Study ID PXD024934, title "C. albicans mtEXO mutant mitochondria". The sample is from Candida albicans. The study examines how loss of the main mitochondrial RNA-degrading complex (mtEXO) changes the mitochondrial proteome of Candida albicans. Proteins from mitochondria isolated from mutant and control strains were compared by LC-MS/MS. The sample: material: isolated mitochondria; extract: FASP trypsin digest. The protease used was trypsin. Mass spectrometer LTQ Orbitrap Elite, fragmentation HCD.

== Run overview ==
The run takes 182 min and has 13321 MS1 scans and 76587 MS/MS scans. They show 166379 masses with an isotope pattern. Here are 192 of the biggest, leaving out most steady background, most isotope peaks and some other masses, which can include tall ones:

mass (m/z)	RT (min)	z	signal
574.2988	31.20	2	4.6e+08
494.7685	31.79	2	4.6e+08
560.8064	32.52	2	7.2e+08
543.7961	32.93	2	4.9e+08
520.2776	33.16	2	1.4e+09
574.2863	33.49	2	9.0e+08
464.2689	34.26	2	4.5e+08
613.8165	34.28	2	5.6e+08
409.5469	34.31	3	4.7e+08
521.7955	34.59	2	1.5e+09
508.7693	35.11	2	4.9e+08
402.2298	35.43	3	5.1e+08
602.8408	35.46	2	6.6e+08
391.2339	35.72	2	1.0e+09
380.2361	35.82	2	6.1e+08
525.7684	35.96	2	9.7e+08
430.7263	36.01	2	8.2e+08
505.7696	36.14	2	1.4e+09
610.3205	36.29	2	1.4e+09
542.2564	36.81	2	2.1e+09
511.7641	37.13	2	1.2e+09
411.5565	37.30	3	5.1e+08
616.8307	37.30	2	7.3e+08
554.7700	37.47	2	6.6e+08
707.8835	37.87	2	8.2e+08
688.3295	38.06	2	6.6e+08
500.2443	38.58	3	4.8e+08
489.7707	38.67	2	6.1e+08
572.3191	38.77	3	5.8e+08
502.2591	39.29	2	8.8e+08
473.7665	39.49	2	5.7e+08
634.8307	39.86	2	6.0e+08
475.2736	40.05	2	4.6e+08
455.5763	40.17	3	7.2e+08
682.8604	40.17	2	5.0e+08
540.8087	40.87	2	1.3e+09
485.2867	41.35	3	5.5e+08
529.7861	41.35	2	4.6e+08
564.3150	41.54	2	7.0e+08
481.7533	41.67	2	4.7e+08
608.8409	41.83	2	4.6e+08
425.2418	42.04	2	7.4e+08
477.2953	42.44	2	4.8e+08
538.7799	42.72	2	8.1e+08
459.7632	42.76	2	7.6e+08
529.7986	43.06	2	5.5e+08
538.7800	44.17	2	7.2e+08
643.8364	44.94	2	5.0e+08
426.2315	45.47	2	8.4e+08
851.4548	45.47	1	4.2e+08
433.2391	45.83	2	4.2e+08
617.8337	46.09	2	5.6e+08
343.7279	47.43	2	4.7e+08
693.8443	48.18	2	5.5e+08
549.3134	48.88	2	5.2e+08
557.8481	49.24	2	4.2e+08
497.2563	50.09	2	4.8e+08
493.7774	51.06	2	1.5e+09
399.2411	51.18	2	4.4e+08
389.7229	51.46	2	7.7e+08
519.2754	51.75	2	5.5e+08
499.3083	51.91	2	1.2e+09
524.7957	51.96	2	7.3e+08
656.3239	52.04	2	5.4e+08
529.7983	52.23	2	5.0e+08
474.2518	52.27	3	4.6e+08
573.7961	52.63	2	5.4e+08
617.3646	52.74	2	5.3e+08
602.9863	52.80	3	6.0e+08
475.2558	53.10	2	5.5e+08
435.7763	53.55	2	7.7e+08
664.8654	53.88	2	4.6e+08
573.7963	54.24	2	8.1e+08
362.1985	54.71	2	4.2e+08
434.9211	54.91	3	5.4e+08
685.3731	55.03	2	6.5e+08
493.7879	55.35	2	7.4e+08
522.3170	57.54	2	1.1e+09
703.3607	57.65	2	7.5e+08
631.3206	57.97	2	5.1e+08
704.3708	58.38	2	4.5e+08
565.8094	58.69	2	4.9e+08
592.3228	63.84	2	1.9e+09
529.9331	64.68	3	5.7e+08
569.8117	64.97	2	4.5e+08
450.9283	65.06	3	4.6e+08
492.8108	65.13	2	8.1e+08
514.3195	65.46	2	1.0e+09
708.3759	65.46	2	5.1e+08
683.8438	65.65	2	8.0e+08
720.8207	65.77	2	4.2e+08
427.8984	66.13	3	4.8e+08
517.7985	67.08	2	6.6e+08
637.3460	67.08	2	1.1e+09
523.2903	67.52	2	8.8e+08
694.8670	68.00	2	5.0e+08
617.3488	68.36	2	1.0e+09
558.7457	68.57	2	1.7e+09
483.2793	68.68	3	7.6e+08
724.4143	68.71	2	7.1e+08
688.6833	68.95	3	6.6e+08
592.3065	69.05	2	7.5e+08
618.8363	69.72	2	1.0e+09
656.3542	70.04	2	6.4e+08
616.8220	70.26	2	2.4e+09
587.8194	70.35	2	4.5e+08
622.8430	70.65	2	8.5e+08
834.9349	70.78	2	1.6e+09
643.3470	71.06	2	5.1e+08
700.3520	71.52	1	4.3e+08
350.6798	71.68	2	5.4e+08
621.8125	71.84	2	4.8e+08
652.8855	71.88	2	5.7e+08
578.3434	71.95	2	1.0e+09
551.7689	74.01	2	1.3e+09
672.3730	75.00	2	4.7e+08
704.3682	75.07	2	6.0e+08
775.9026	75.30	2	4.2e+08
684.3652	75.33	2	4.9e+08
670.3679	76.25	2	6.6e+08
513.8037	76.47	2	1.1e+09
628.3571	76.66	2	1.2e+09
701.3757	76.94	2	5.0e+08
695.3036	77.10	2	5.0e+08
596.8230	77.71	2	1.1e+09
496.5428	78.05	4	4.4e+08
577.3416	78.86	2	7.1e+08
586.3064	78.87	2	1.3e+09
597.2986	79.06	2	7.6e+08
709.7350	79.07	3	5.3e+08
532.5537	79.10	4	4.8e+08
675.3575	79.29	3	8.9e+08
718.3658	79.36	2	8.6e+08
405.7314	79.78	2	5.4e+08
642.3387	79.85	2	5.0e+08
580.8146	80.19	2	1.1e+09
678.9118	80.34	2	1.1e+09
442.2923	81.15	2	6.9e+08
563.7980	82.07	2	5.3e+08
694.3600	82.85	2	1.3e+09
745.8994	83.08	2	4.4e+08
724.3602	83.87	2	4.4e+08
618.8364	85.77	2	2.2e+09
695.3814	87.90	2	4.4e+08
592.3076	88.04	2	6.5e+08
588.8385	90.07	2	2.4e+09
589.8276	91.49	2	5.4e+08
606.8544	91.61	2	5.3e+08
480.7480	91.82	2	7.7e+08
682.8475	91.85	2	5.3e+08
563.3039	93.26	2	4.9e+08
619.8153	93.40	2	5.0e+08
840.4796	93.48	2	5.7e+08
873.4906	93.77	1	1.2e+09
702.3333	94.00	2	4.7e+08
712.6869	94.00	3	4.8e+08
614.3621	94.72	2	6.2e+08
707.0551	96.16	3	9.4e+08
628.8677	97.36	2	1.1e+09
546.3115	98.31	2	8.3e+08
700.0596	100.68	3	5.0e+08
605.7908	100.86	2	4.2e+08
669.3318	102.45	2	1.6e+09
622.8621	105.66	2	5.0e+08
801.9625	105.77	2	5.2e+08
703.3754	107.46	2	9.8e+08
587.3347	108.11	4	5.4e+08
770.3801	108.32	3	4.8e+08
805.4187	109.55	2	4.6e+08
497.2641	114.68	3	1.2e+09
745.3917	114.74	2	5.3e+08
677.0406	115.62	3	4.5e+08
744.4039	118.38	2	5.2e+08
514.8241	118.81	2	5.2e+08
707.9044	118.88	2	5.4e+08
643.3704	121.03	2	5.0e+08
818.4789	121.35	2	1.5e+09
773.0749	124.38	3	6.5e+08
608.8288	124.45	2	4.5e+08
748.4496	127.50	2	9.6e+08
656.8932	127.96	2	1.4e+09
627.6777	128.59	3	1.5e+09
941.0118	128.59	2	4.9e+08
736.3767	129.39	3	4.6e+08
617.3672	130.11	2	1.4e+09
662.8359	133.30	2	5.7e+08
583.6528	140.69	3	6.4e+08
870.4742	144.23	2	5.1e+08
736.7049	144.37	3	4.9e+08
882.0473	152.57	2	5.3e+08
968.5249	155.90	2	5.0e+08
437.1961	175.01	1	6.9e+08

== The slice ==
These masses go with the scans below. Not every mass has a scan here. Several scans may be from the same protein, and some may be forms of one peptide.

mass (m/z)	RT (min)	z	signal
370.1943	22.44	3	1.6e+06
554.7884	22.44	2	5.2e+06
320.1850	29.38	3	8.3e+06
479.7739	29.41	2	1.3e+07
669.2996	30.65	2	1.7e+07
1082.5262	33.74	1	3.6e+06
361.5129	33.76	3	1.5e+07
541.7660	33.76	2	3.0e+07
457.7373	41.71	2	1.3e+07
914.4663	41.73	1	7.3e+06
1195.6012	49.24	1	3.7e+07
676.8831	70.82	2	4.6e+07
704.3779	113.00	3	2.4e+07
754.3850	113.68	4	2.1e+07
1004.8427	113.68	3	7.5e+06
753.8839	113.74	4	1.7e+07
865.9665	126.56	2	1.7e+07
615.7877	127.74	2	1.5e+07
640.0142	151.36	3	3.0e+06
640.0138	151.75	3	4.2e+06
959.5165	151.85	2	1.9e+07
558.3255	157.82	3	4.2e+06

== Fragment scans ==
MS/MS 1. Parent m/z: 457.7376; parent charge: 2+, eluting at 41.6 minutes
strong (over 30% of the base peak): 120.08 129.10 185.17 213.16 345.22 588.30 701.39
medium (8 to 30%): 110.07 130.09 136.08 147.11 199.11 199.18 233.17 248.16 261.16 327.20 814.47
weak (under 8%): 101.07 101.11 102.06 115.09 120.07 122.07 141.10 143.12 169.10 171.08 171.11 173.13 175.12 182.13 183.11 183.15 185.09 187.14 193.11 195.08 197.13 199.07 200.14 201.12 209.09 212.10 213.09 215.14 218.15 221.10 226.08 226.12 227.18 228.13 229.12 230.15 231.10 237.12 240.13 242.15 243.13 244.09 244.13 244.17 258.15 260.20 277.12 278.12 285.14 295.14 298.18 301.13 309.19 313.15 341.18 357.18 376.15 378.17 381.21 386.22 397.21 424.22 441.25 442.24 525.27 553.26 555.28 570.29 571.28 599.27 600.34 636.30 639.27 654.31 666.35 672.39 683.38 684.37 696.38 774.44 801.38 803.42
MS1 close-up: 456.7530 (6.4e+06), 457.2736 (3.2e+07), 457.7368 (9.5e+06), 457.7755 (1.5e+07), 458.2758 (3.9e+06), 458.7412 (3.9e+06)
Sequence: LFETYNK 99%
From: M-AAA protease subunit (CAALFM_C200700WA, Q5AD10)
Annotated peaks:
* 101.11 = imm. K
* 102.06 = imm. E
* 120.08 = imm. F
* 129.10 = y1-H2O
* 130.09 = y1-NH3
* 136.08 = imm. Y
* 147.11 = y1
* 233.17 = a2
* 244.13 = y2-NH3
* 261.16 = b2
* 424.22 = y3
* 525.27 = y4
* 636.30 = b5-H2O
* 654.31 = b5
* 801.38 = y6
Apparently also in the isolation window: VLIENPTK [z=2] - b2 213.16, y2 248.16, y3 345.22, y5 588.30, y6 701.39, y7 814.47

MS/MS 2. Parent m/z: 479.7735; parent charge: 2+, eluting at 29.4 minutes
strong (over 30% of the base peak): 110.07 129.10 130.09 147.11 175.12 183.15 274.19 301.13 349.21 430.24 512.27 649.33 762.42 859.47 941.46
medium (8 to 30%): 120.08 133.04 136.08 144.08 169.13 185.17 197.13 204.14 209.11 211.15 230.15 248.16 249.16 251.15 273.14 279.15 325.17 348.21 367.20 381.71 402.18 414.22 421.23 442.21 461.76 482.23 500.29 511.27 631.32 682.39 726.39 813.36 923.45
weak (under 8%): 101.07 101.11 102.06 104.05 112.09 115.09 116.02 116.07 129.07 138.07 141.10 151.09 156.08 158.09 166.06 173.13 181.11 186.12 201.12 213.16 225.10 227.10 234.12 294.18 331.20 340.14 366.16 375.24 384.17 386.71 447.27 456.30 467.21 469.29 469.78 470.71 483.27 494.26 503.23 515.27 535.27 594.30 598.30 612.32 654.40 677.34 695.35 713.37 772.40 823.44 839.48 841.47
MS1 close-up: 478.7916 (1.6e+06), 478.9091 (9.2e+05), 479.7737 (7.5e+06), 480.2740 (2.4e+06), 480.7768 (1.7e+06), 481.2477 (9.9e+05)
Sequence: VPIHYTTK 99%
From: M-AAA protease subunit (CAALFM_C200700WA, Q5AD10)
Annotated peaks:
* 101.11 = imm. K
* 110.07 = imm. H
* 129.10 = y1-H2O
* 130.09 = y1-NH3
* 136.08 = imm. Y
* 147.11 = y1
* 169.13 = a2
* 183.15 = int(PI-CO)
* 197.13 = b2
* 211.15 = int(PI)
* 230.15 = y2-H2O
* 248.16 = y2
* 251.15 = int(IH)
* 273.14 = int(HY-CO)
* 301.13 = int(HY)
* 325.17 = y5²⁺
* 331.20 = y3-H2O
* 348.21 = int(PIH)
* 349.21 = y3
* 381.71 = y6²⁺
* 384.17 = int(HYT-H2O)
* 402.18 = int(HYT)
* 414.22 = int(IHY)
* 421.23 = y7-H2O²⁺
* 430.24 = y7²⁺
* 447.27 = b4
* 494.26 = y4-H2O
* 503.23 = int(HYTT)
* 511.27 = int(PIHY)
* 512.27 = y4
* 515.27 = int(IHYT)
* 612.32 = int(PIHYT)
* 631.32 = y5-H2O
* 649.33 = y5
* 713.37 = int(PIHYTT)
* 762.42 = y6
* 859.47 = y7

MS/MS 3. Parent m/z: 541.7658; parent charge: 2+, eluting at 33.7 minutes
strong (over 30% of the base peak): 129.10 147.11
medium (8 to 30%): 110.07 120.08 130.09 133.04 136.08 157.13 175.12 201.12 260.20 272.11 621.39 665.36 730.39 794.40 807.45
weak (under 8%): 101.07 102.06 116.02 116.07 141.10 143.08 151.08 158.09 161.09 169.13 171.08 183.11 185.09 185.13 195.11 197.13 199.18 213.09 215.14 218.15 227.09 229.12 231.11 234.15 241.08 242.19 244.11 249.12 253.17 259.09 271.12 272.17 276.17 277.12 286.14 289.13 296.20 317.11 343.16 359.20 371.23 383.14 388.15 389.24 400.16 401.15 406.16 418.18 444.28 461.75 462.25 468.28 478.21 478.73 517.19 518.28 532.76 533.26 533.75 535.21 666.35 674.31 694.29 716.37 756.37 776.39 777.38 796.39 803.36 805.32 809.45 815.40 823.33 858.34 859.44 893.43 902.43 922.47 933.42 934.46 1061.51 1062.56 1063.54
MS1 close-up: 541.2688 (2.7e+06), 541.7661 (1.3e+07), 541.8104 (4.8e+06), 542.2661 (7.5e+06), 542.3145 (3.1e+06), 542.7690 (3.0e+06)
Sequence: C[Carbamidomethyl]KEFEEIK 99%
From: M-AAA protease subunit (CAALFM_C200700WA, Q5AD10)
Annotated peaks:
* 102.06 = imm. E
* 120.08 = imm. F
* 129.10 = y1-H2O
* 130.09 = y1-NH3
* 133.04 = a1
* 147.11 = y1
* 242.19 = y2-H2O
* 260.20 = y2
* 271.12 = b2-H2O
* 272.11 = b2-NH3
* 289.13 = b2
* 371.23 = y3-H2O
* 388.15 = int(EFE-H2O)
* 389.24 = y3
* 400.16 = b3-H2O
* 401.15 = b3-NH3
* 406.16 = int(EFE)
* 418.18 = b3
* 461.75 = y7²⁺
* 518.28 = y4
* 532.76 = precursor-H2O²⁺
* 533.26 = precursor-NH3²⁺
* 535.21 = int(EFEE)
* 665.36 = y5
* 694.29 = b5
* 776.39 = y6-H2O
* 777.38 = y6-NH3
* 794.40 = y6
* 805.32 = b6-H2O
* 823.33 = b6

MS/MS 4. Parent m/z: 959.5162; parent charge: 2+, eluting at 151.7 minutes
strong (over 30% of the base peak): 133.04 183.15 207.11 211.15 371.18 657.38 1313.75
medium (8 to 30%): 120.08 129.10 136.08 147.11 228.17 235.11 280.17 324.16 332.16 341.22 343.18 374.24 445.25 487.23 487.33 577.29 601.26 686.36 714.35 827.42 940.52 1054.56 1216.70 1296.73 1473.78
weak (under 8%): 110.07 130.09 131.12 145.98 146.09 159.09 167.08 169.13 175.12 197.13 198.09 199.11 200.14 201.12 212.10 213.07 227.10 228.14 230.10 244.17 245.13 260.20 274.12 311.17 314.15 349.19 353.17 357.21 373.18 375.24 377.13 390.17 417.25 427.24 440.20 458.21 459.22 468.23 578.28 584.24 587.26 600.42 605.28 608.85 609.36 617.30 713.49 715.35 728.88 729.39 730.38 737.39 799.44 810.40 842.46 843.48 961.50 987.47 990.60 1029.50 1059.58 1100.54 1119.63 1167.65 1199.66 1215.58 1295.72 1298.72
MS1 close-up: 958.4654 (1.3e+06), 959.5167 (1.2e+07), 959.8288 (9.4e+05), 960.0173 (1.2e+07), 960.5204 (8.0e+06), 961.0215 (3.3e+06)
Sequence: SFPLC[Carbamidomethyl]PPEYNLLINLK 99%
From: M-AAA protease subunit (CAALFM_C200700WA, Q5AD10)
Annotated peaks:
* 120.08 = imm. F
* 129.10 = y1-H2O
* 130.09 = y1-NH3
* 133.04 = imm. C(cam)
* 136.08 = imm. Y
* 147.11 = y1
* 207.11 = a2
* 235.11 = b2
* 260.20 = y2
* 314.15 = b3-H2O
* 324.16 = int(PPE)
* 332.16 = b3
* 341.22 = int(NLL)
* 357.21 = y3-NH3
* 371.18 = int(PLC[Carbamidomethyl])
* 374.24 = y3
* 390.17 = int(PEY)
* 417.25 = a4
* 427.24 = b4-H2O
* 445.25 = b4
* 468.23 = int(PLC[Carbamidomethyl]P)
* 487.23 = int(PPEY)
* 487.33 = y4
* 587.26 = b5-H2O
* 600.42 = y5
* 601.26 = int(PPEYN)
* 605.28 = b5
* 608.85 = y10²⁺
* 609.36 = y10²⁺+i
* 617.30 = int(PEYNL)
* 657.38 = y11²⁺
* 713.49 = y6
* 714.35 = int(PPEYNL)
* 728.88 = y12-NH3²⁺
* 729.39 = y12-NH3²⁺+i
* 730.38 = int(PEYNLL)
* 737.39 = y12²⁺
* 842.46 = y14²⁺
* 990.60 = y8
* 1199.66 = y10-NH3
* 1216.70 = y10
* 1295.72 = y11-H2O
* 1296.73 = y11-NH3
* 1313.75 = y11
* 1473.78 = y12

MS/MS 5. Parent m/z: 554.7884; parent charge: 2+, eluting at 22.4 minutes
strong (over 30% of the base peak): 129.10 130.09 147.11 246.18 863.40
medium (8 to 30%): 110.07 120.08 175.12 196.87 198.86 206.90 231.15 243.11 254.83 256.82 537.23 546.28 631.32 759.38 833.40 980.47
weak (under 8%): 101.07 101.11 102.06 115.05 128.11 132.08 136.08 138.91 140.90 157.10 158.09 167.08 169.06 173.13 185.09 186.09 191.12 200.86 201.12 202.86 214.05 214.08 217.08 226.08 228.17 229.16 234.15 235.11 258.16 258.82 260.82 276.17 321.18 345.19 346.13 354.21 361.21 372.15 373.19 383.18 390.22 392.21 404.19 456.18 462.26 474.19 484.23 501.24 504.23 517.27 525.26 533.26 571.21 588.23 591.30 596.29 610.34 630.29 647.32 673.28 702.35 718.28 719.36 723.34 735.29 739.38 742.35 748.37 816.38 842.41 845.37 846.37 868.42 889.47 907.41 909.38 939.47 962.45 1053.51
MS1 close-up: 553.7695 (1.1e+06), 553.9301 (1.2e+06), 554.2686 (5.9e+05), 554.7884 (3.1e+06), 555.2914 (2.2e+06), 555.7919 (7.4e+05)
Sequence: KFNQETDVK 99%
From: M-AAA protease subunit (CAALFM_C200700WA, Q5AD10)
Annotated peaks:
* 101.07 = imm. Q
* 101.11 = a1
* 102.06 = imm. E
* 120.08 = imm. F
* 129.10 = y1-H2O
* 130.09 = y1-NH3
* 147.11 = y1
* 217.08 = int(TD)
* 228.17 = y2-H2O
* 229.16 = y2-NH3
* 243.11 = int(NQ)
* 246.18 = y2
* 258.16 = b2-H2O
* 276.17 = b2
* 346.13 = int(ETD)
* 361.21 = y3
* 372.15 = int(NQE)
* 373.19 = b3-NH3
* 390.22 = b3
* 462.26 = y4
* 501.24 = b4-NH3
* 546.28 = precursor-NH3²⁺
* 591.30 = y5
* 630.29 = b5-NH3
* 647.32 = b5
* 719.36 = y6
* 748.37 = b6
* 816.38 = y7-NH3
* 833.40 = y7
* 845.37 = b7-H2O
* 846.37 = b7-NH3
* 863.40 = b7
* 962.45 = b8
* 980.47 = y8

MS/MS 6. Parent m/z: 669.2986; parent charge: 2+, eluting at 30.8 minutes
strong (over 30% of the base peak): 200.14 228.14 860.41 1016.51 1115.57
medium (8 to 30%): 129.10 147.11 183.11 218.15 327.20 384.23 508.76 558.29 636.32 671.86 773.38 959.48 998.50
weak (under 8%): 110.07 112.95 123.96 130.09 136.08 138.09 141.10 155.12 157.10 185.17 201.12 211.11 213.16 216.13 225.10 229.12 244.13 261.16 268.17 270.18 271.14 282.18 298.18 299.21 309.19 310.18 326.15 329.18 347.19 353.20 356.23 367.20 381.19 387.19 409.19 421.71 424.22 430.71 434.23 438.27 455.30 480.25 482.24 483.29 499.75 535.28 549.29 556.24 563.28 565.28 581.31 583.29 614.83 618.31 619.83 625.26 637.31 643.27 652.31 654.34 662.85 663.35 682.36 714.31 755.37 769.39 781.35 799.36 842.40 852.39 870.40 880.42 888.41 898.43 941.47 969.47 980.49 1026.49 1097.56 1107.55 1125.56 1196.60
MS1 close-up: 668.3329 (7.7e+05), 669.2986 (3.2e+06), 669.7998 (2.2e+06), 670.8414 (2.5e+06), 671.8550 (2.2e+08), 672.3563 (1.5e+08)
Sequence: LDNTEEPDYNK 90%
From: M-AAA protease subunit (CAALFM_C200700WA, Q5AD10)
Annotated peaks:
* 129.10 = y1-H2O
* 130.09 = y1-NH3
* 136.08 = imm. Y
* 147.11 = y1
* 201.12 = a2
* 211.11 = b2-H2O
* 229.12 = b2
* 244.13 = y2-NH3
* 261.16 = y2
* 424.22 = y3

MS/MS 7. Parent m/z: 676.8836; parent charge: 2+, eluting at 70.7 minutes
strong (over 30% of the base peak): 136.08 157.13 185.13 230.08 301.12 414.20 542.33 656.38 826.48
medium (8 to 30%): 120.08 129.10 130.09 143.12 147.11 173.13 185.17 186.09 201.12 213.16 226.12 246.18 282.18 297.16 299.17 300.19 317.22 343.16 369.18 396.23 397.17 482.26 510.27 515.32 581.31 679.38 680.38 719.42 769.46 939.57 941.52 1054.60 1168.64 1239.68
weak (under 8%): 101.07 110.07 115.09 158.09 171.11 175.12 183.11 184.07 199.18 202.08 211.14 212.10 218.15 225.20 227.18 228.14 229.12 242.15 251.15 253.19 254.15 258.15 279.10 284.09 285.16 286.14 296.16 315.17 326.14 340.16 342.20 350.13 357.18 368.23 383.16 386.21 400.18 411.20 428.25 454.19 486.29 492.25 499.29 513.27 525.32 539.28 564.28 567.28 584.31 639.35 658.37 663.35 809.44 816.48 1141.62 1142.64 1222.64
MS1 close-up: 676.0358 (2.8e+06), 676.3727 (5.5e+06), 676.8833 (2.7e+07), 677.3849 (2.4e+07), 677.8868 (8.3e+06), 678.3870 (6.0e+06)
Sequence: IANDLGLNPQAVK 99%
From: M-AAA protease subunit (CAALFM_C200700WA, Q5AD10)
Annotated peaks:
* 101.07 = imm. Q
* 129.10 = y1-H2O
* 130.09 = y1-NH3
* 143.12 = int(LG-CO)
* 147.11 = y1
* 157.13 = a2
* 158.09 = int(AN-CO)
* 171.11 = int(LG)
* 185.13 = b2
* 186.09 = int(AN)
* 202.08 = int(ND-CO)
* 212.10 = int(NP)
* 226.12 = int(PQ)
* 228.14 = int(LN)
* 230.08 = int(ND)
* 246.18 = y2
* 285.16 = int(GLN)
* 286.14 = int(DLG)
* 297.16 = int(PQA)
* 299.17 = b3
* 300.19 = y3-NH3
* 301.12 = int(AND)
* 317.22 = y3
* 340.16 = int(NPQ)
* 343.16 = int(NDL)
* 386.21 = a4
* 396.23 = int(PQAV)
* 397.17 = b4-NH3
* 400.18 = int(NDLG)
* 411.20 = int(NPQA)
* 414.20 = b4
* 428.25 = y4-NH3
* 542.33 = y5
* 567.28 = b6-NH3
* 584.31 = b6
* 639.35 = y6-NH3
* 656.38 = y6
* 679.38 = b7-H2O
* 769.46 = y7
* 826.48 = y8
* 939.57 = y9
* 1054.60 = y10
* 1168.64 = y11
* 1222.64 = y12-NH3
* 1239.68 = y12

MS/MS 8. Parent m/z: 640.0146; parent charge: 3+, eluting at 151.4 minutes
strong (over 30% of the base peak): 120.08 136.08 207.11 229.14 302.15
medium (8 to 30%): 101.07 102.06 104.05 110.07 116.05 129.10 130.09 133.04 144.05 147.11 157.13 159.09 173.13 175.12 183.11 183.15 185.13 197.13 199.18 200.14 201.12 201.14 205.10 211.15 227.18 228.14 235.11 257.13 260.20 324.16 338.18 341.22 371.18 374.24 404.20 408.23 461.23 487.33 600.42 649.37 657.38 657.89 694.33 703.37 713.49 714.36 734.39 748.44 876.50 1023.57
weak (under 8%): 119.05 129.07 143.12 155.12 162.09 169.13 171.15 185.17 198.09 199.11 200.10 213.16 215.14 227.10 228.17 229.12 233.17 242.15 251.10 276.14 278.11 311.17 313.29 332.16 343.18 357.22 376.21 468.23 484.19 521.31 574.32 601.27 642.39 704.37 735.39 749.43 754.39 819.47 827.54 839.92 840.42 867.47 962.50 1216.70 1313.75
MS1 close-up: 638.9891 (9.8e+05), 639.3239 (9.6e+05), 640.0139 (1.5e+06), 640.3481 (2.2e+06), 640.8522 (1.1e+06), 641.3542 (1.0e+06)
Same neutral mass as scan 4, at another charge and at about the same time. Recurring here: scan 4's y2, y3, y4, y5, y6, y10, y11 and y11²⁺.
Sequence: SFPLC[Carbamidomethyl]PPEYNLLINLK 99%
From: M-AAA protease subunit (CAALFM_C200700WA, Q5AD10)
Annotated peaks:
* 102.06 = imm. E
* 120.08 = imm. F
* 129.10 = y1-H2O
* 130.09 = y1-NH3
* 133.04 = imm. C(cam)
* 136.08 = imm. Y
* 147.11 = y1
* 207.11 = a2
* 235.11 = b2
* 260.20 = y2
* 324.16 = int(PPE)
* 332.16 = b3
* 341.22 = int(NLL)
* 357.22 = y3-NH3
* 371.18 = int(PLC[Carbamidomethyl])
* 374.24 = y3
* 468.23 = int(PLC[Carbamidomethyl]P)
* 484.19 = int(C[Carbamidomethyl]PPE)
* 487.33 = y4
* 600.42 = y5
* 601.27 = int(PPEYN)
* 657.38 = y11²⁺
* 694.33 = int(PLC[Carbamidomethyl]PPE)
* 713.49 = y6
* 827.54 = y7
* 1216.70 = y10
* 1313.75 = y11

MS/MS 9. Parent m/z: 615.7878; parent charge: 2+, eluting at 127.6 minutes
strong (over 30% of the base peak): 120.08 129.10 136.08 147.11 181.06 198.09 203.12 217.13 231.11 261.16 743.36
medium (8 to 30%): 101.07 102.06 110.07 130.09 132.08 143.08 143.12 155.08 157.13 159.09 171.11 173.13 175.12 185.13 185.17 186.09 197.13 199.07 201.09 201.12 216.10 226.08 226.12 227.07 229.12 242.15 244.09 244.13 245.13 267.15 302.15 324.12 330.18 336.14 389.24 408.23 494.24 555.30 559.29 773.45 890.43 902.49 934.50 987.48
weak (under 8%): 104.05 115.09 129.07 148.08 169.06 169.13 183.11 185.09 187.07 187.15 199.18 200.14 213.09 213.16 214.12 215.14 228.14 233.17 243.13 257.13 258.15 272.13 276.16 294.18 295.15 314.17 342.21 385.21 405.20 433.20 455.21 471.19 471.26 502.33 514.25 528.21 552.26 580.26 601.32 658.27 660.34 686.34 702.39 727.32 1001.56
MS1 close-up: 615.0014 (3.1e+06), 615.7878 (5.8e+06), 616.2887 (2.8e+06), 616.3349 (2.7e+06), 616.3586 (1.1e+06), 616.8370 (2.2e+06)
Sequence: QDPFGMFFNK 99%
From: M-AAA protease subunit (CAALFM_C200700WA, Q5AD10)
Annotated peaks:
* 101.07 = a1
* 104.05 = imm. M
* 120.08 = imm. F
* 129.10 = y1-H2O
* 130.09 = y1-NH3
* 147.11 = y1
* 216.10 = a2
* 226.08 = b2-H2O
* 227.07 = b2-NH3
* 244.09 = b2
* 244.13 = y2-NH3
* 261.16 = y2
* 302.15 = int(PFG)
* 324.12 = b3-NH3
* 336.14 = int(FGM)
* 408.23 = y3
* 433.20 = int(PFGM)
* 471.19 = b4-NH3
* 494.24 = y8²⁺
* 528.21 = b5-NH3
* 555.30 = y4
* 580.26 = int(PFGMF)
* 658.27 = b6-H2O
* 686.34 = y5
* 743.36 = y6
* 890.43 = y7
* 987.48 = y8

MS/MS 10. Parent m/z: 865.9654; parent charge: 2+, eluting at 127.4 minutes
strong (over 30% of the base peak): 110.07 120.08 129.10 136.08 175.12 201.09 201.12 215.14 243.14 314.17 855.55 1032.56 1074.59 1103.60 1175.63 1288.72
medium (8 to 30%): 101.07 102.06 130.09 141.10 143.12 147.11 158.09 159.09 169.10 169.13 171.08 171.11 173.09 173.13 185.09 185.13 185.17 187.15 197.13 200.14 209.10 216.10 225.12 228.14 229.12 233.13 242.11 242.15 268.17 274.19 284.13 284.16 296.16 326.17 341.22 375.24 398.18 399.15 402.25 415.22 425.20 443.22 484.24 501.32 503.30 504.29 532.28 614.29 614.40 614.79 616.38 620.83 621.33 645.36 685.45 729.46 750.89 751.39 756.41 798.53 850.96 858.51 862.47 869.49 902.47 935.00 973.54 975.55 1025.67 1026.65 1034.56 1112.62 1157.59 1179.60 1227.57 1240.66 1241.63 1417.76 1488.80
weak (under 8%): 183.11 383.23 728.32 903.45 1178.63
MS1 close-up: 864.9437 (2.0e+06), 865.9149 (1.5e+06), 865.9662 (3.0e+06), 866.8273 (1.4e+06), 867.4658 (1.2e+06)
Sequence: ELAELTTDEILQTVR 99%
From: M-AAA protease subunit (CAALFM_C200700WA, Q5AD10)
Annotated peaks:
* 101.07 = imm. Q
* 102.06 = a1
* 158.09 = y1-NH3
* 175.12 = y1
* 215.14 = a2
* 225.12 = b2-H2O
* 243.14 = b2
* 274.19 = y2
* 296.16 = b3-H2O
* 314.17 = b3
* 375.24 = y3
* 415.22 = a4
* 425.20 = b4-H2O
* 443.22 = b4
* 503.30 = y4
* 616.38 = y5
* 729.46 = y6
* 858.51 = y7
* 973.54 = y8
* 1074.59 = y9
* 1175.63 = y10
* 1288.72 = y11
* 1417.76 = y12
* 1488.80 = y13

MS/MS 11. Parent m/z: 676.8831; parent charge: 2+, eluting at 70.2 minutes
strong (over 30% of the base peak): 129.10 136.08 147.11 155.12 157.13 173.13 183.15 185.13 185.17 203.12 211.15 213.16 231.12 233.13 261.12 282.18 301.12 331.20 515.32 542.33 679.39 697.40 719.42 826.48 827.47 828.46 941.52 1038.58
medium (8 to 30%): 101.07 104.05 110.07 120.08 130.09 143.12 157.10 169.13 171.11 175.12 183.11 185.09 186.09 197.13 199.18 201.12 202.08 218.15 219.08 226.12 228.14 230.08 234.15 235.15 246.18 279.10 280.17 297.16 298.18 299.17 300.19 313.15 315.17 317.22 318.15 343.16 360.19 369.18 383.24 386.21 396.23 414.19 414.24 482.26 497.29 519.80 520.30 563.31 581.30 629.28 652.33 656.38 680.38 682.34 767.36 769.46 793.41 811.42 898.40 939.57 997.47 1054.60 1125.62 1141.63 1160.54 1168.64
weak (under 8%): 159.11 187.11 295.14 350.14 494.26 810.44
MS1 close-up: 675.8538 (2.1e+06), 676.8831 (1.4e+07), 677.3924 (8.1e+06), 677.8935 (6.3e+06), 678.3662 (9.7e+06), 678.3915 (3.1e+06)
The same precursor as scan 7. Shared peaks include that scan's y3, y5, y6, y7, y8, y9, y10 and y11.
Sequence: IANDLGLNPQAVK 99%
From: M-AAA protease subunit (CAALFM_C200700WA, Q5AD10)
Annotated peaks:
* 101.07 = imm. Q
* 129.10 = y1-H2O
* 130.09 = y1-NH3
* 147.11 = y1
* 157.13 = a2
* 185.13 = b2
* 246.18 = y2
* 297.16 = int(PQA)
* 299.17 = b3
* 300.19 = y3-NH3
* 301.12 = int(AND)
* 317.22 = y3
* 343.16 = int(NDL)
* 396.23 = int(PQAV)
* 542.33 = y5
* 656.38 = y6
* 679.39 = b7-H2O
* 769.46 = y7
* 826.48 = y8
* 939.57 = y9
* 1054.60 = y10
* 1168.64 = y11

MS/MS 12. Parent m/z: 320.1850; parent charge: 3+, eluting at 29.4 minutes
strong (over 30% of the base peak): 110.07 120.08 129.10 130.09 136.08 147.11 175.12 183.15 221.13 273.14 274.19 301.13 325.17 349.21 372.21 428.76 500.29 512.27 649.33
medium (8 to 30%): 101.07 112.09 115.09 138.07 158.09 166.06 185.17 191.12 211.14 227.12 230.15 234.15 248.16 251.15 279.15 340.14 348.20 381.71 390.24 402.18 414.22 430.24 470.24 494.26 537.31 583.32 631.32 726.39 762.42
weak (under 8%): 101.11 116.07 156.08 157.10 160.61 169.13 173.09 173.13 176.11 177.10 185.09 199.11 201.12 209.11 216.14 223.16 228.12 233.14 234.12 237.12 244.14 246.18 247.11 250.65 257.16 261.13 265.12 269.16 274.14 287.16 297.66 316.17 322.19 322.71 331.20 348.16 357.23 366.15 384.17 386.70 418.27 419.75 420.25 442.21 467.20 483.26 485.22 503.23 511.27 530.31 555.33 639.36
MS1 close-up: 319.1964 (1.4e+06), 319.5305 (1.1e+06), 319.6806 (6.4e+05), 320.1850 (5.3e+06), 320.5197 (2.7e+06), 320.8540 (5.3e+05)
Same neutral mass as scan 2, in a different charge state and at about the same time. Shared peaks include scan 2's y2, y3, y4, y5, y5²⁺, y6, y6²⁺ and y7²⁺.
Sequence: VPIHYTTK 99%
From: M-AAA protease subunit (CAALFM_C200700WA, Q5AD10)
Annotated peaks:
* 101.11 = imm. K
* 110.07 = imm. H
* 116.07 = y2-NH3²⁺
* 129.10 = y1-H2O
* 130.09 = y1-NH3
* 136.08 = imm. Y
* 147.11 = y1
* 169.13 = a2
* 230.15 = y2-H2O
* 248.16 = y2
* 287.16 = y7³⁺
* 316.17 = y5-H2O²⁺
* 325.17 = y5²⁺
* 331.20 = y3-H2O
* 348.20 = int(PIH)
* 349.21 = y3
* 381.71 = y6²⁺
* 384.17 = int(HYT-H2O)
* 402.18 = int(HYT)
* 414.22 = int(IHY)
* 430.24 = y7²⁺
* 494.26 = y4-H2O
* 503.23 = int(HYTT)
* 511.27 = int(PIHY)
* 512.27 = y4
* 631.32 = y5-H2O
* 649.33 = y5
* 762.42 = y6

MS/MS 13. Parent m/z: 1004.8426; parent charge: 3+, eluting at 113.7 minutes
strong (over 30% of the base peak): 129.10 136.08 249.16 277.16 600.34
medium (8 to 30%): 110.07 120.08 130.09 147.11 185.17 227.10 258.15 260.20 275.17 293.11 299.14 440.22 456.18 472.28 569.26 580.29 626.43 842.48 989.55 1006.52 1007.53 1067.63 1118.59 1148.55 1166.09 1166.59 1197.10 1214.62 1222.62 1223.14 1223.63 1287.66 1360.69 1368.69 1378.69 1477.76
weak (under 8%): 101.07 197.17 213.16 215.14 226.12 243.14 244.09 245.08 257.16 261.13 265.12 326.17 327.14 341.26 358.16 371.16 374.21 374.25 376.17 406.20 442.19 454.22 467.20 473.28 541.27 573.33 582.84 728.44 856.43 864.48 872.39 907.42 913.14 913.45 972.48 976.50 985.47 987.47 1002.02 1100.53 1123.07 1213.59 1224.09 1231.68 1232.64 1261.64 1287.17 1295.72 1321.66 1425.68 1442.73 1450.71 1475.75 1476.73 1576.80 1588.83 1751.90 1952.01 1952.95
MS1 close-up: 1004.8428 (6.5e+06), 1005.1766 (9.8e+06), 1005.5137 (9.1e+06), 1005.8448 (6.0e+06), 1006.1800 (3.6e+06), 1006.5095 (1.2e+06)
Sequence: IYYELSNQHLYLDELEFNKPEVQK 99%
From: M-AAA protease subunit (CAALFM_C200700WA, Q5AD10)
Annotated peaks:
* 101.07 = imm. Q
* 110.07 = imm. H
* 120.08 = imm. F
* 129.10 = y1-H2O
* 130.09 = y1-NH3
* 136.08 = imm. Y
* 147.11 = y1
* 215.14 = int(EL-CO)
* 227.10 = int(PE)
* 243.14 = int(EL)
* 245.08 = int(DE)
* 249.16 = a2
* 257.16 = y2-H2O
* 258.15 = y2-NH3
* 265.12 = int(YE-CO)
* 275.17 = y2
* 277.16 = b2
* 293.11 = int(YE)
* 299.14 = int(YY-CO)
* 326.17 = int(PEV)
* 327.14 = int(YY)
* 358.16 = int(LDE)
* 374.25 = y3
* 406.20 = int(YEL)
* 440.22 = b3
* 456.18 = int(YYE)
* 467.20 = int(SNQH)
* 541.27 = a4
* 569.26 = b4
* 600.34 = y5
* 728.44 = y6
* 842.48 = y7
* 989.55 = y8
* 1118.59 = y9
* 1148.55 = b9
* 1166.09 = y19²⁺
* 1166.59 = y19²⁺+i
* 1222.62 = y20²⁺
* 1231.68 = y10
* 1261.64 = b10
* 1287.17 = y21²⁺
* 1360.69 = b22-H2O²⁺
* 1368.69 = y22²⁺
* 1475.75 = y12
* 1588.83 = y13
* 1751.90 = y14

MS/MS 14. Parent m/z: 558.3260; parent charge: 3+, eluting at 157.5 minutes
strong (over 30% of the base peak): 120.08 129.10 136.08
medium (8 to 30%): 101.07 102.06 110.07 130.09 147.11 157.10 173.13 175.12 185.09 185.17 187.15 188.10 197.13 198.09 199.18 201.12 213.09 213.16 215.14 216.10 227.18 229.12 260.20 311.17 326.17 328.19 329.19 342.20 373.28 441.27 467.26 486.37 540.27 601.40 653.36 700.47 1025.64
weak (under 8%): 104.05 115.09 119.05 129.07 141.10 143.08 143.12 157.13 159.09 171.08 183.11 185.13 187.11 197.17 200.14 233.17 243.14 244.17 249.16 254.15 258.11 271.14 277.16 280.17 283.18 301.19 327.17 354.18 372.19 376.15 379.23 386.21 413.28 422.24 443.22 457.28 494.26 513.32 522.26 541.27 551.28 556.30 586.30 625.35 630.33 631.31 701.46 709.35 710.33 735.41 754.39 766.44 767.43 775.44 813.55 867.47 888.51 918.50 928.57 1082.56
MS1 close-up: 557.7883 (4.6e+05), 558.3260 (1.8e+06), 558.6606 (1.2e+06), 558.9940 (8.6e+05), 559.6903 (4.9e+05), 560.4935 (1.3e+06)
Sequence: GVNTLYPDLVDIIIK 99%
From: M-AAA protease subunit (CAALFM_C200700WA, Q5AD10)
Annotated peaks:
* 129.10 = a2
* 130.09 = y1-NH3
* 136.08 = imm. Y
* 147.11 = y1
* 157.10 = b2
* 187.15 = y3²⁺
* 260.20 = y2
* 271.14 = b3
* 311.17 = int(NTL-H2O)
* 326.17 = int(PDL)
* 328.19 = int(DLV)
* 329.19 = int(NTL)
* 342.20 = int(DII)
* 354.18 = b4-H2O
* 372.19 = b4
* 373.28 = y3
* 376.15 = int(YPD)
* 441.27 = int(LVDI)
* 467.26 = b5-H2O
* 486.37 = y4
* 513.32 = y9²⁺
* 540.27 = int(PDLVD)
* 601.40 = y5
* 630.33 = b6-H2O
* 631.31 = b6-NH3
* 653.36 = int(PDLVDI)
* 700.47 = y6
* 813.55 = y7
* 928.57 = y8
* 1025.64 = y9

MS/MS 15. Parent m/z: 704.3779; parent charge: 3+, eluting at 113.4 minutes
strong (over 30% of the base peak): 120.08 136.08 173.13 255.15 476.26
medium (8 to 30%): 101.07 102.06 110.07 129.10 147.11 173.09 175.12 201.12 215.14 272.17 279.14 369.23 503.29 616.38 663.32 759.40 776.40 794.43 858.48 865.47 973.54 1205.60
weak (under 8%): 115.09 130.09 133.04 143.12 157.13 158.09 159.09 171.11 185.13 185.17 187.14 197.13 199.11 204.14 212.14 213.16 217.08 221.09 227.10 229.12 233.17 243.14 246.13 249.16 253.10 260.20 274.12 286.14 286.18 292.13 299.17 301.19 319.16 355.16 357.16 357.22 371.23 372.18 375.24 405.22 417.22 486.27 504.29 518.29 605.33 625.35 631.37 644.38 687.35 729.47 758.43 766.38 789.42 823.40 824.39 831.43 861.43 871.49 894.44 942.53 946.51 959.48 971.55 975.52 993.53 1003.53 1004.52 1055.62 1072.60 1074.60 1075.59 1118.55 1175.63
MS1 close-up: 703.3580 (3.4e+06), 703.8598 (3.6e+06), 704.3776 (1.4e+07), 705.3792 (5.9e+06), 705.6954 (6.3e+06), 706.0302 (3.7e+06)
Relative to scan 10, this peptide measures about 380.20 Da heavier. The peaks in common include that scan's y1, y3, y4, y5, y6, y8, y9 and y10. Shifted by that mass: that scan's b4 to 823.40 (b7 here).
Sequence: DHKELAELTTDEILQTVR 90%
From: M-AAA protease subunit (CAALFM_C200700WA, Q5AD10)
Annotated peaks:
* 101.07 = imm. Q
* 102.06 = imm. E
* 110.07 = imm. H
* 158.09 = y1-NH3
* 175.12 = y1
* 253.10 = b2
* 357.22 = y3-H2O
* 375.24 = y3
* 486.27 = y4-NH3
* 503.29 = y4
* 616.38 = y5
* 729.47 = y6
* 823.40 = b7
* 973.54 = y8
* 1074.60 = y9
* 1175.63 = y10

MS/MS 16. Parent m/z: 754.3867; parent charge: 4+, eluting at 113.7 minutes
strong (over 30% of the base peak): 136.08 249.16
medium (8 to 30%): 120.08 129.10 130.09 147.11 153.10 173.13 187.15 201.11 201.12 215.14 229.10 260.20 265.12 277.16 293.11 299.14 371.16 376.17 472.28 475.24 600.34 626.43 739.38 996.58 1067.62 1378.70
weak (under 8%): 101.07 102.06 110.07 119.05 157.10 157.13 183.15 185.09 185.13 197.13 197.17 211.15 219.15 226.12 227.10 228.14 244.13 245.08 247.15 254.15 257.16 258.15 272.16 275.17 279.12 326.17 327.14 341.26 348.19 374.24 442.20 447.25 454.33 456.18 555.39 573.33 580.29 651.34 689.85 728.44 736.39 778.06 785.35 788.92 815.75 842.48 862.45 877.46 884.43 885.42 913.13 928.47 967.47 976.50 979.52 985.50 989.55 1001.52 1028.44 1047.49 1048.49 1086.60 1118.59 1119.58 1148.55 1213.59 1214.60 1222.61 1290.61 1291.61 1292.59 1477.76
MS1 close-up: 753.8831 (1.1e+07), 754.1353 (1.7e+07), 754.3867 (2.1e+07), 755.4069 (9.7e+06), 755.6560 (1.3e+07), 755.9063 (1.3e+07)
Sequence: IYYELSNQHLYLDELEFNKPEVQK with an M+2 precursor 98%
From: M-AAA protease subunit (CAALFM_C200700WA, Q5AD10)
Annotated peaks:
* 101.07 = imm. Q
* 102.06 = imm. E
* 110.07 = imm. H
* 120.08 = imm. F
* 129.10 = y1-H2O
* 130.09 = y1-NH3
* 136.08 = imm. Y
* 147.11 = y1
* 249.16 = a2
* 257.16 = y2-H2O
* 258.15 = y2-NH3
* 275.17 = y2
* 277.16 = b2
* 326.17 = int(PEV)
* 374.24 = y3
* 456.18 = int(YYE)
* 600.34 = y5
* 728.44 = y6
* 842.48 = y7
* 989.55 = y8
* 1001.52 = y16²⁺
* 1118.59 = y9
* 1148.55 = b9

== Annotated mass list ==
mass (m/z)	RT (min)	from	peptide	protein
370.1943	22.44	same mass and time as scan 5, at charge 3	KFNQETDVK	M-AAA protease subunit (Q5AD10)
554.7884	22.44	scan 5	KFNQETDVK	M-AAA protease subunit (Q5AD10)
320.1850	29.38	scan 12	VPIHYTTK	M-AAA protease subunit (Q5AD10)
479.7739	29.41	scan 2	VPIHYTTK	M-AAA protease subunit (Q5AD10)
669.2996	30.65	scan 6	LDNTEEPDYNK	M-AAA protease subunit (Q5AD10)
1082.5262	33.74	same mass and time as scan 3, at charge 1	C[Carbamidomethyl]KEFEEIK	M-AAA protease subunit (Q5AD10)
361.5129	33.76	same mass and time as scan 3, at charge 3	C[Carbamidomethyl]KEFEEIK	M-AAA protease subunit (Q5AD10)
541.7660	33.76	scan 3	C[Carbamidomethyl]KEFEEIK	M-AAA protease subunit (Q5AD10)
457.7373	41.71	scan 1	LFETYNK	M-AAA protease subunit (Q5AD10)
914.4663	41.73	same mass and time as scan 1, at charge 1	LFETYNK	M-AAA protease subunit (Q5AD10)
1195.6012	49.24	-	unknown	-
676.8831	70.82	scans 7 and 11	IANDLGLNPQAVK	M-AAA protease subunit (Q5AD10)
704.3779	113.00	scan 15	DHKELAELTTDEILQTVR	M-AAA protease subunit (Q5AD10)
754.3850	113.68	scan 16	IYYELSNQHLYLDELEFNKPEVQK with an M+2 precursor	M-AAA protease subunit (Q5AD10)
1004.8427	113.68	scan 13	IYYELSNQHLYLDELEFNKPEVQK	M-AAA protease subunit (Q5AD10)
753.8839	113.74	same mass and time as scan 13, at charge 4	IYYELSNQHLYLDELEFNKPEVQK	M-AAA protease subunit (Q5AD10)
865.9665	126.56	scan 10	ELAELTTDEILQTVR	M-AAA protease subunit (Q5AD10)
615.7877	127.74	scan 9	QDPFGMFFNK	M-AAA protease subunit (Q5AD10)
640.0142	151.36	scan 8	SFPLC[Carbamidomethyl]PPEYNLLINLK	M-AAA protease subunit (Q5AD10)
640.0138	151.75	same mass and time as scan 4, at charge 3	SFPLC[Carbamidomethyl]PPEYNLLINLK	M-AAA protease subunit (Q5AD10)
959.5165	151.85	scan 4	SFPLC[Carbamidomethyl]PPEYNLLINLK	M-AAA protease subunit (Q5AD10)
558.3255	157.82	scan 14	GVNTLYPDLVDIIIK	M-AAA protease subunit (Q5AD10)

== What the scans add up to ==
- Scans 1, 2, 3, 4, 5, 6, 7, 8, 9, 10, 11, 12, 13, 14, 15 and 16: 12 peptides of M-AAA protease subunit (CAALFM_C200700WA, Q5AD10). These scans cover residues 9-31, 40-112, 133-148, 163-172, 308-315 and 361-369 of its 846 residues.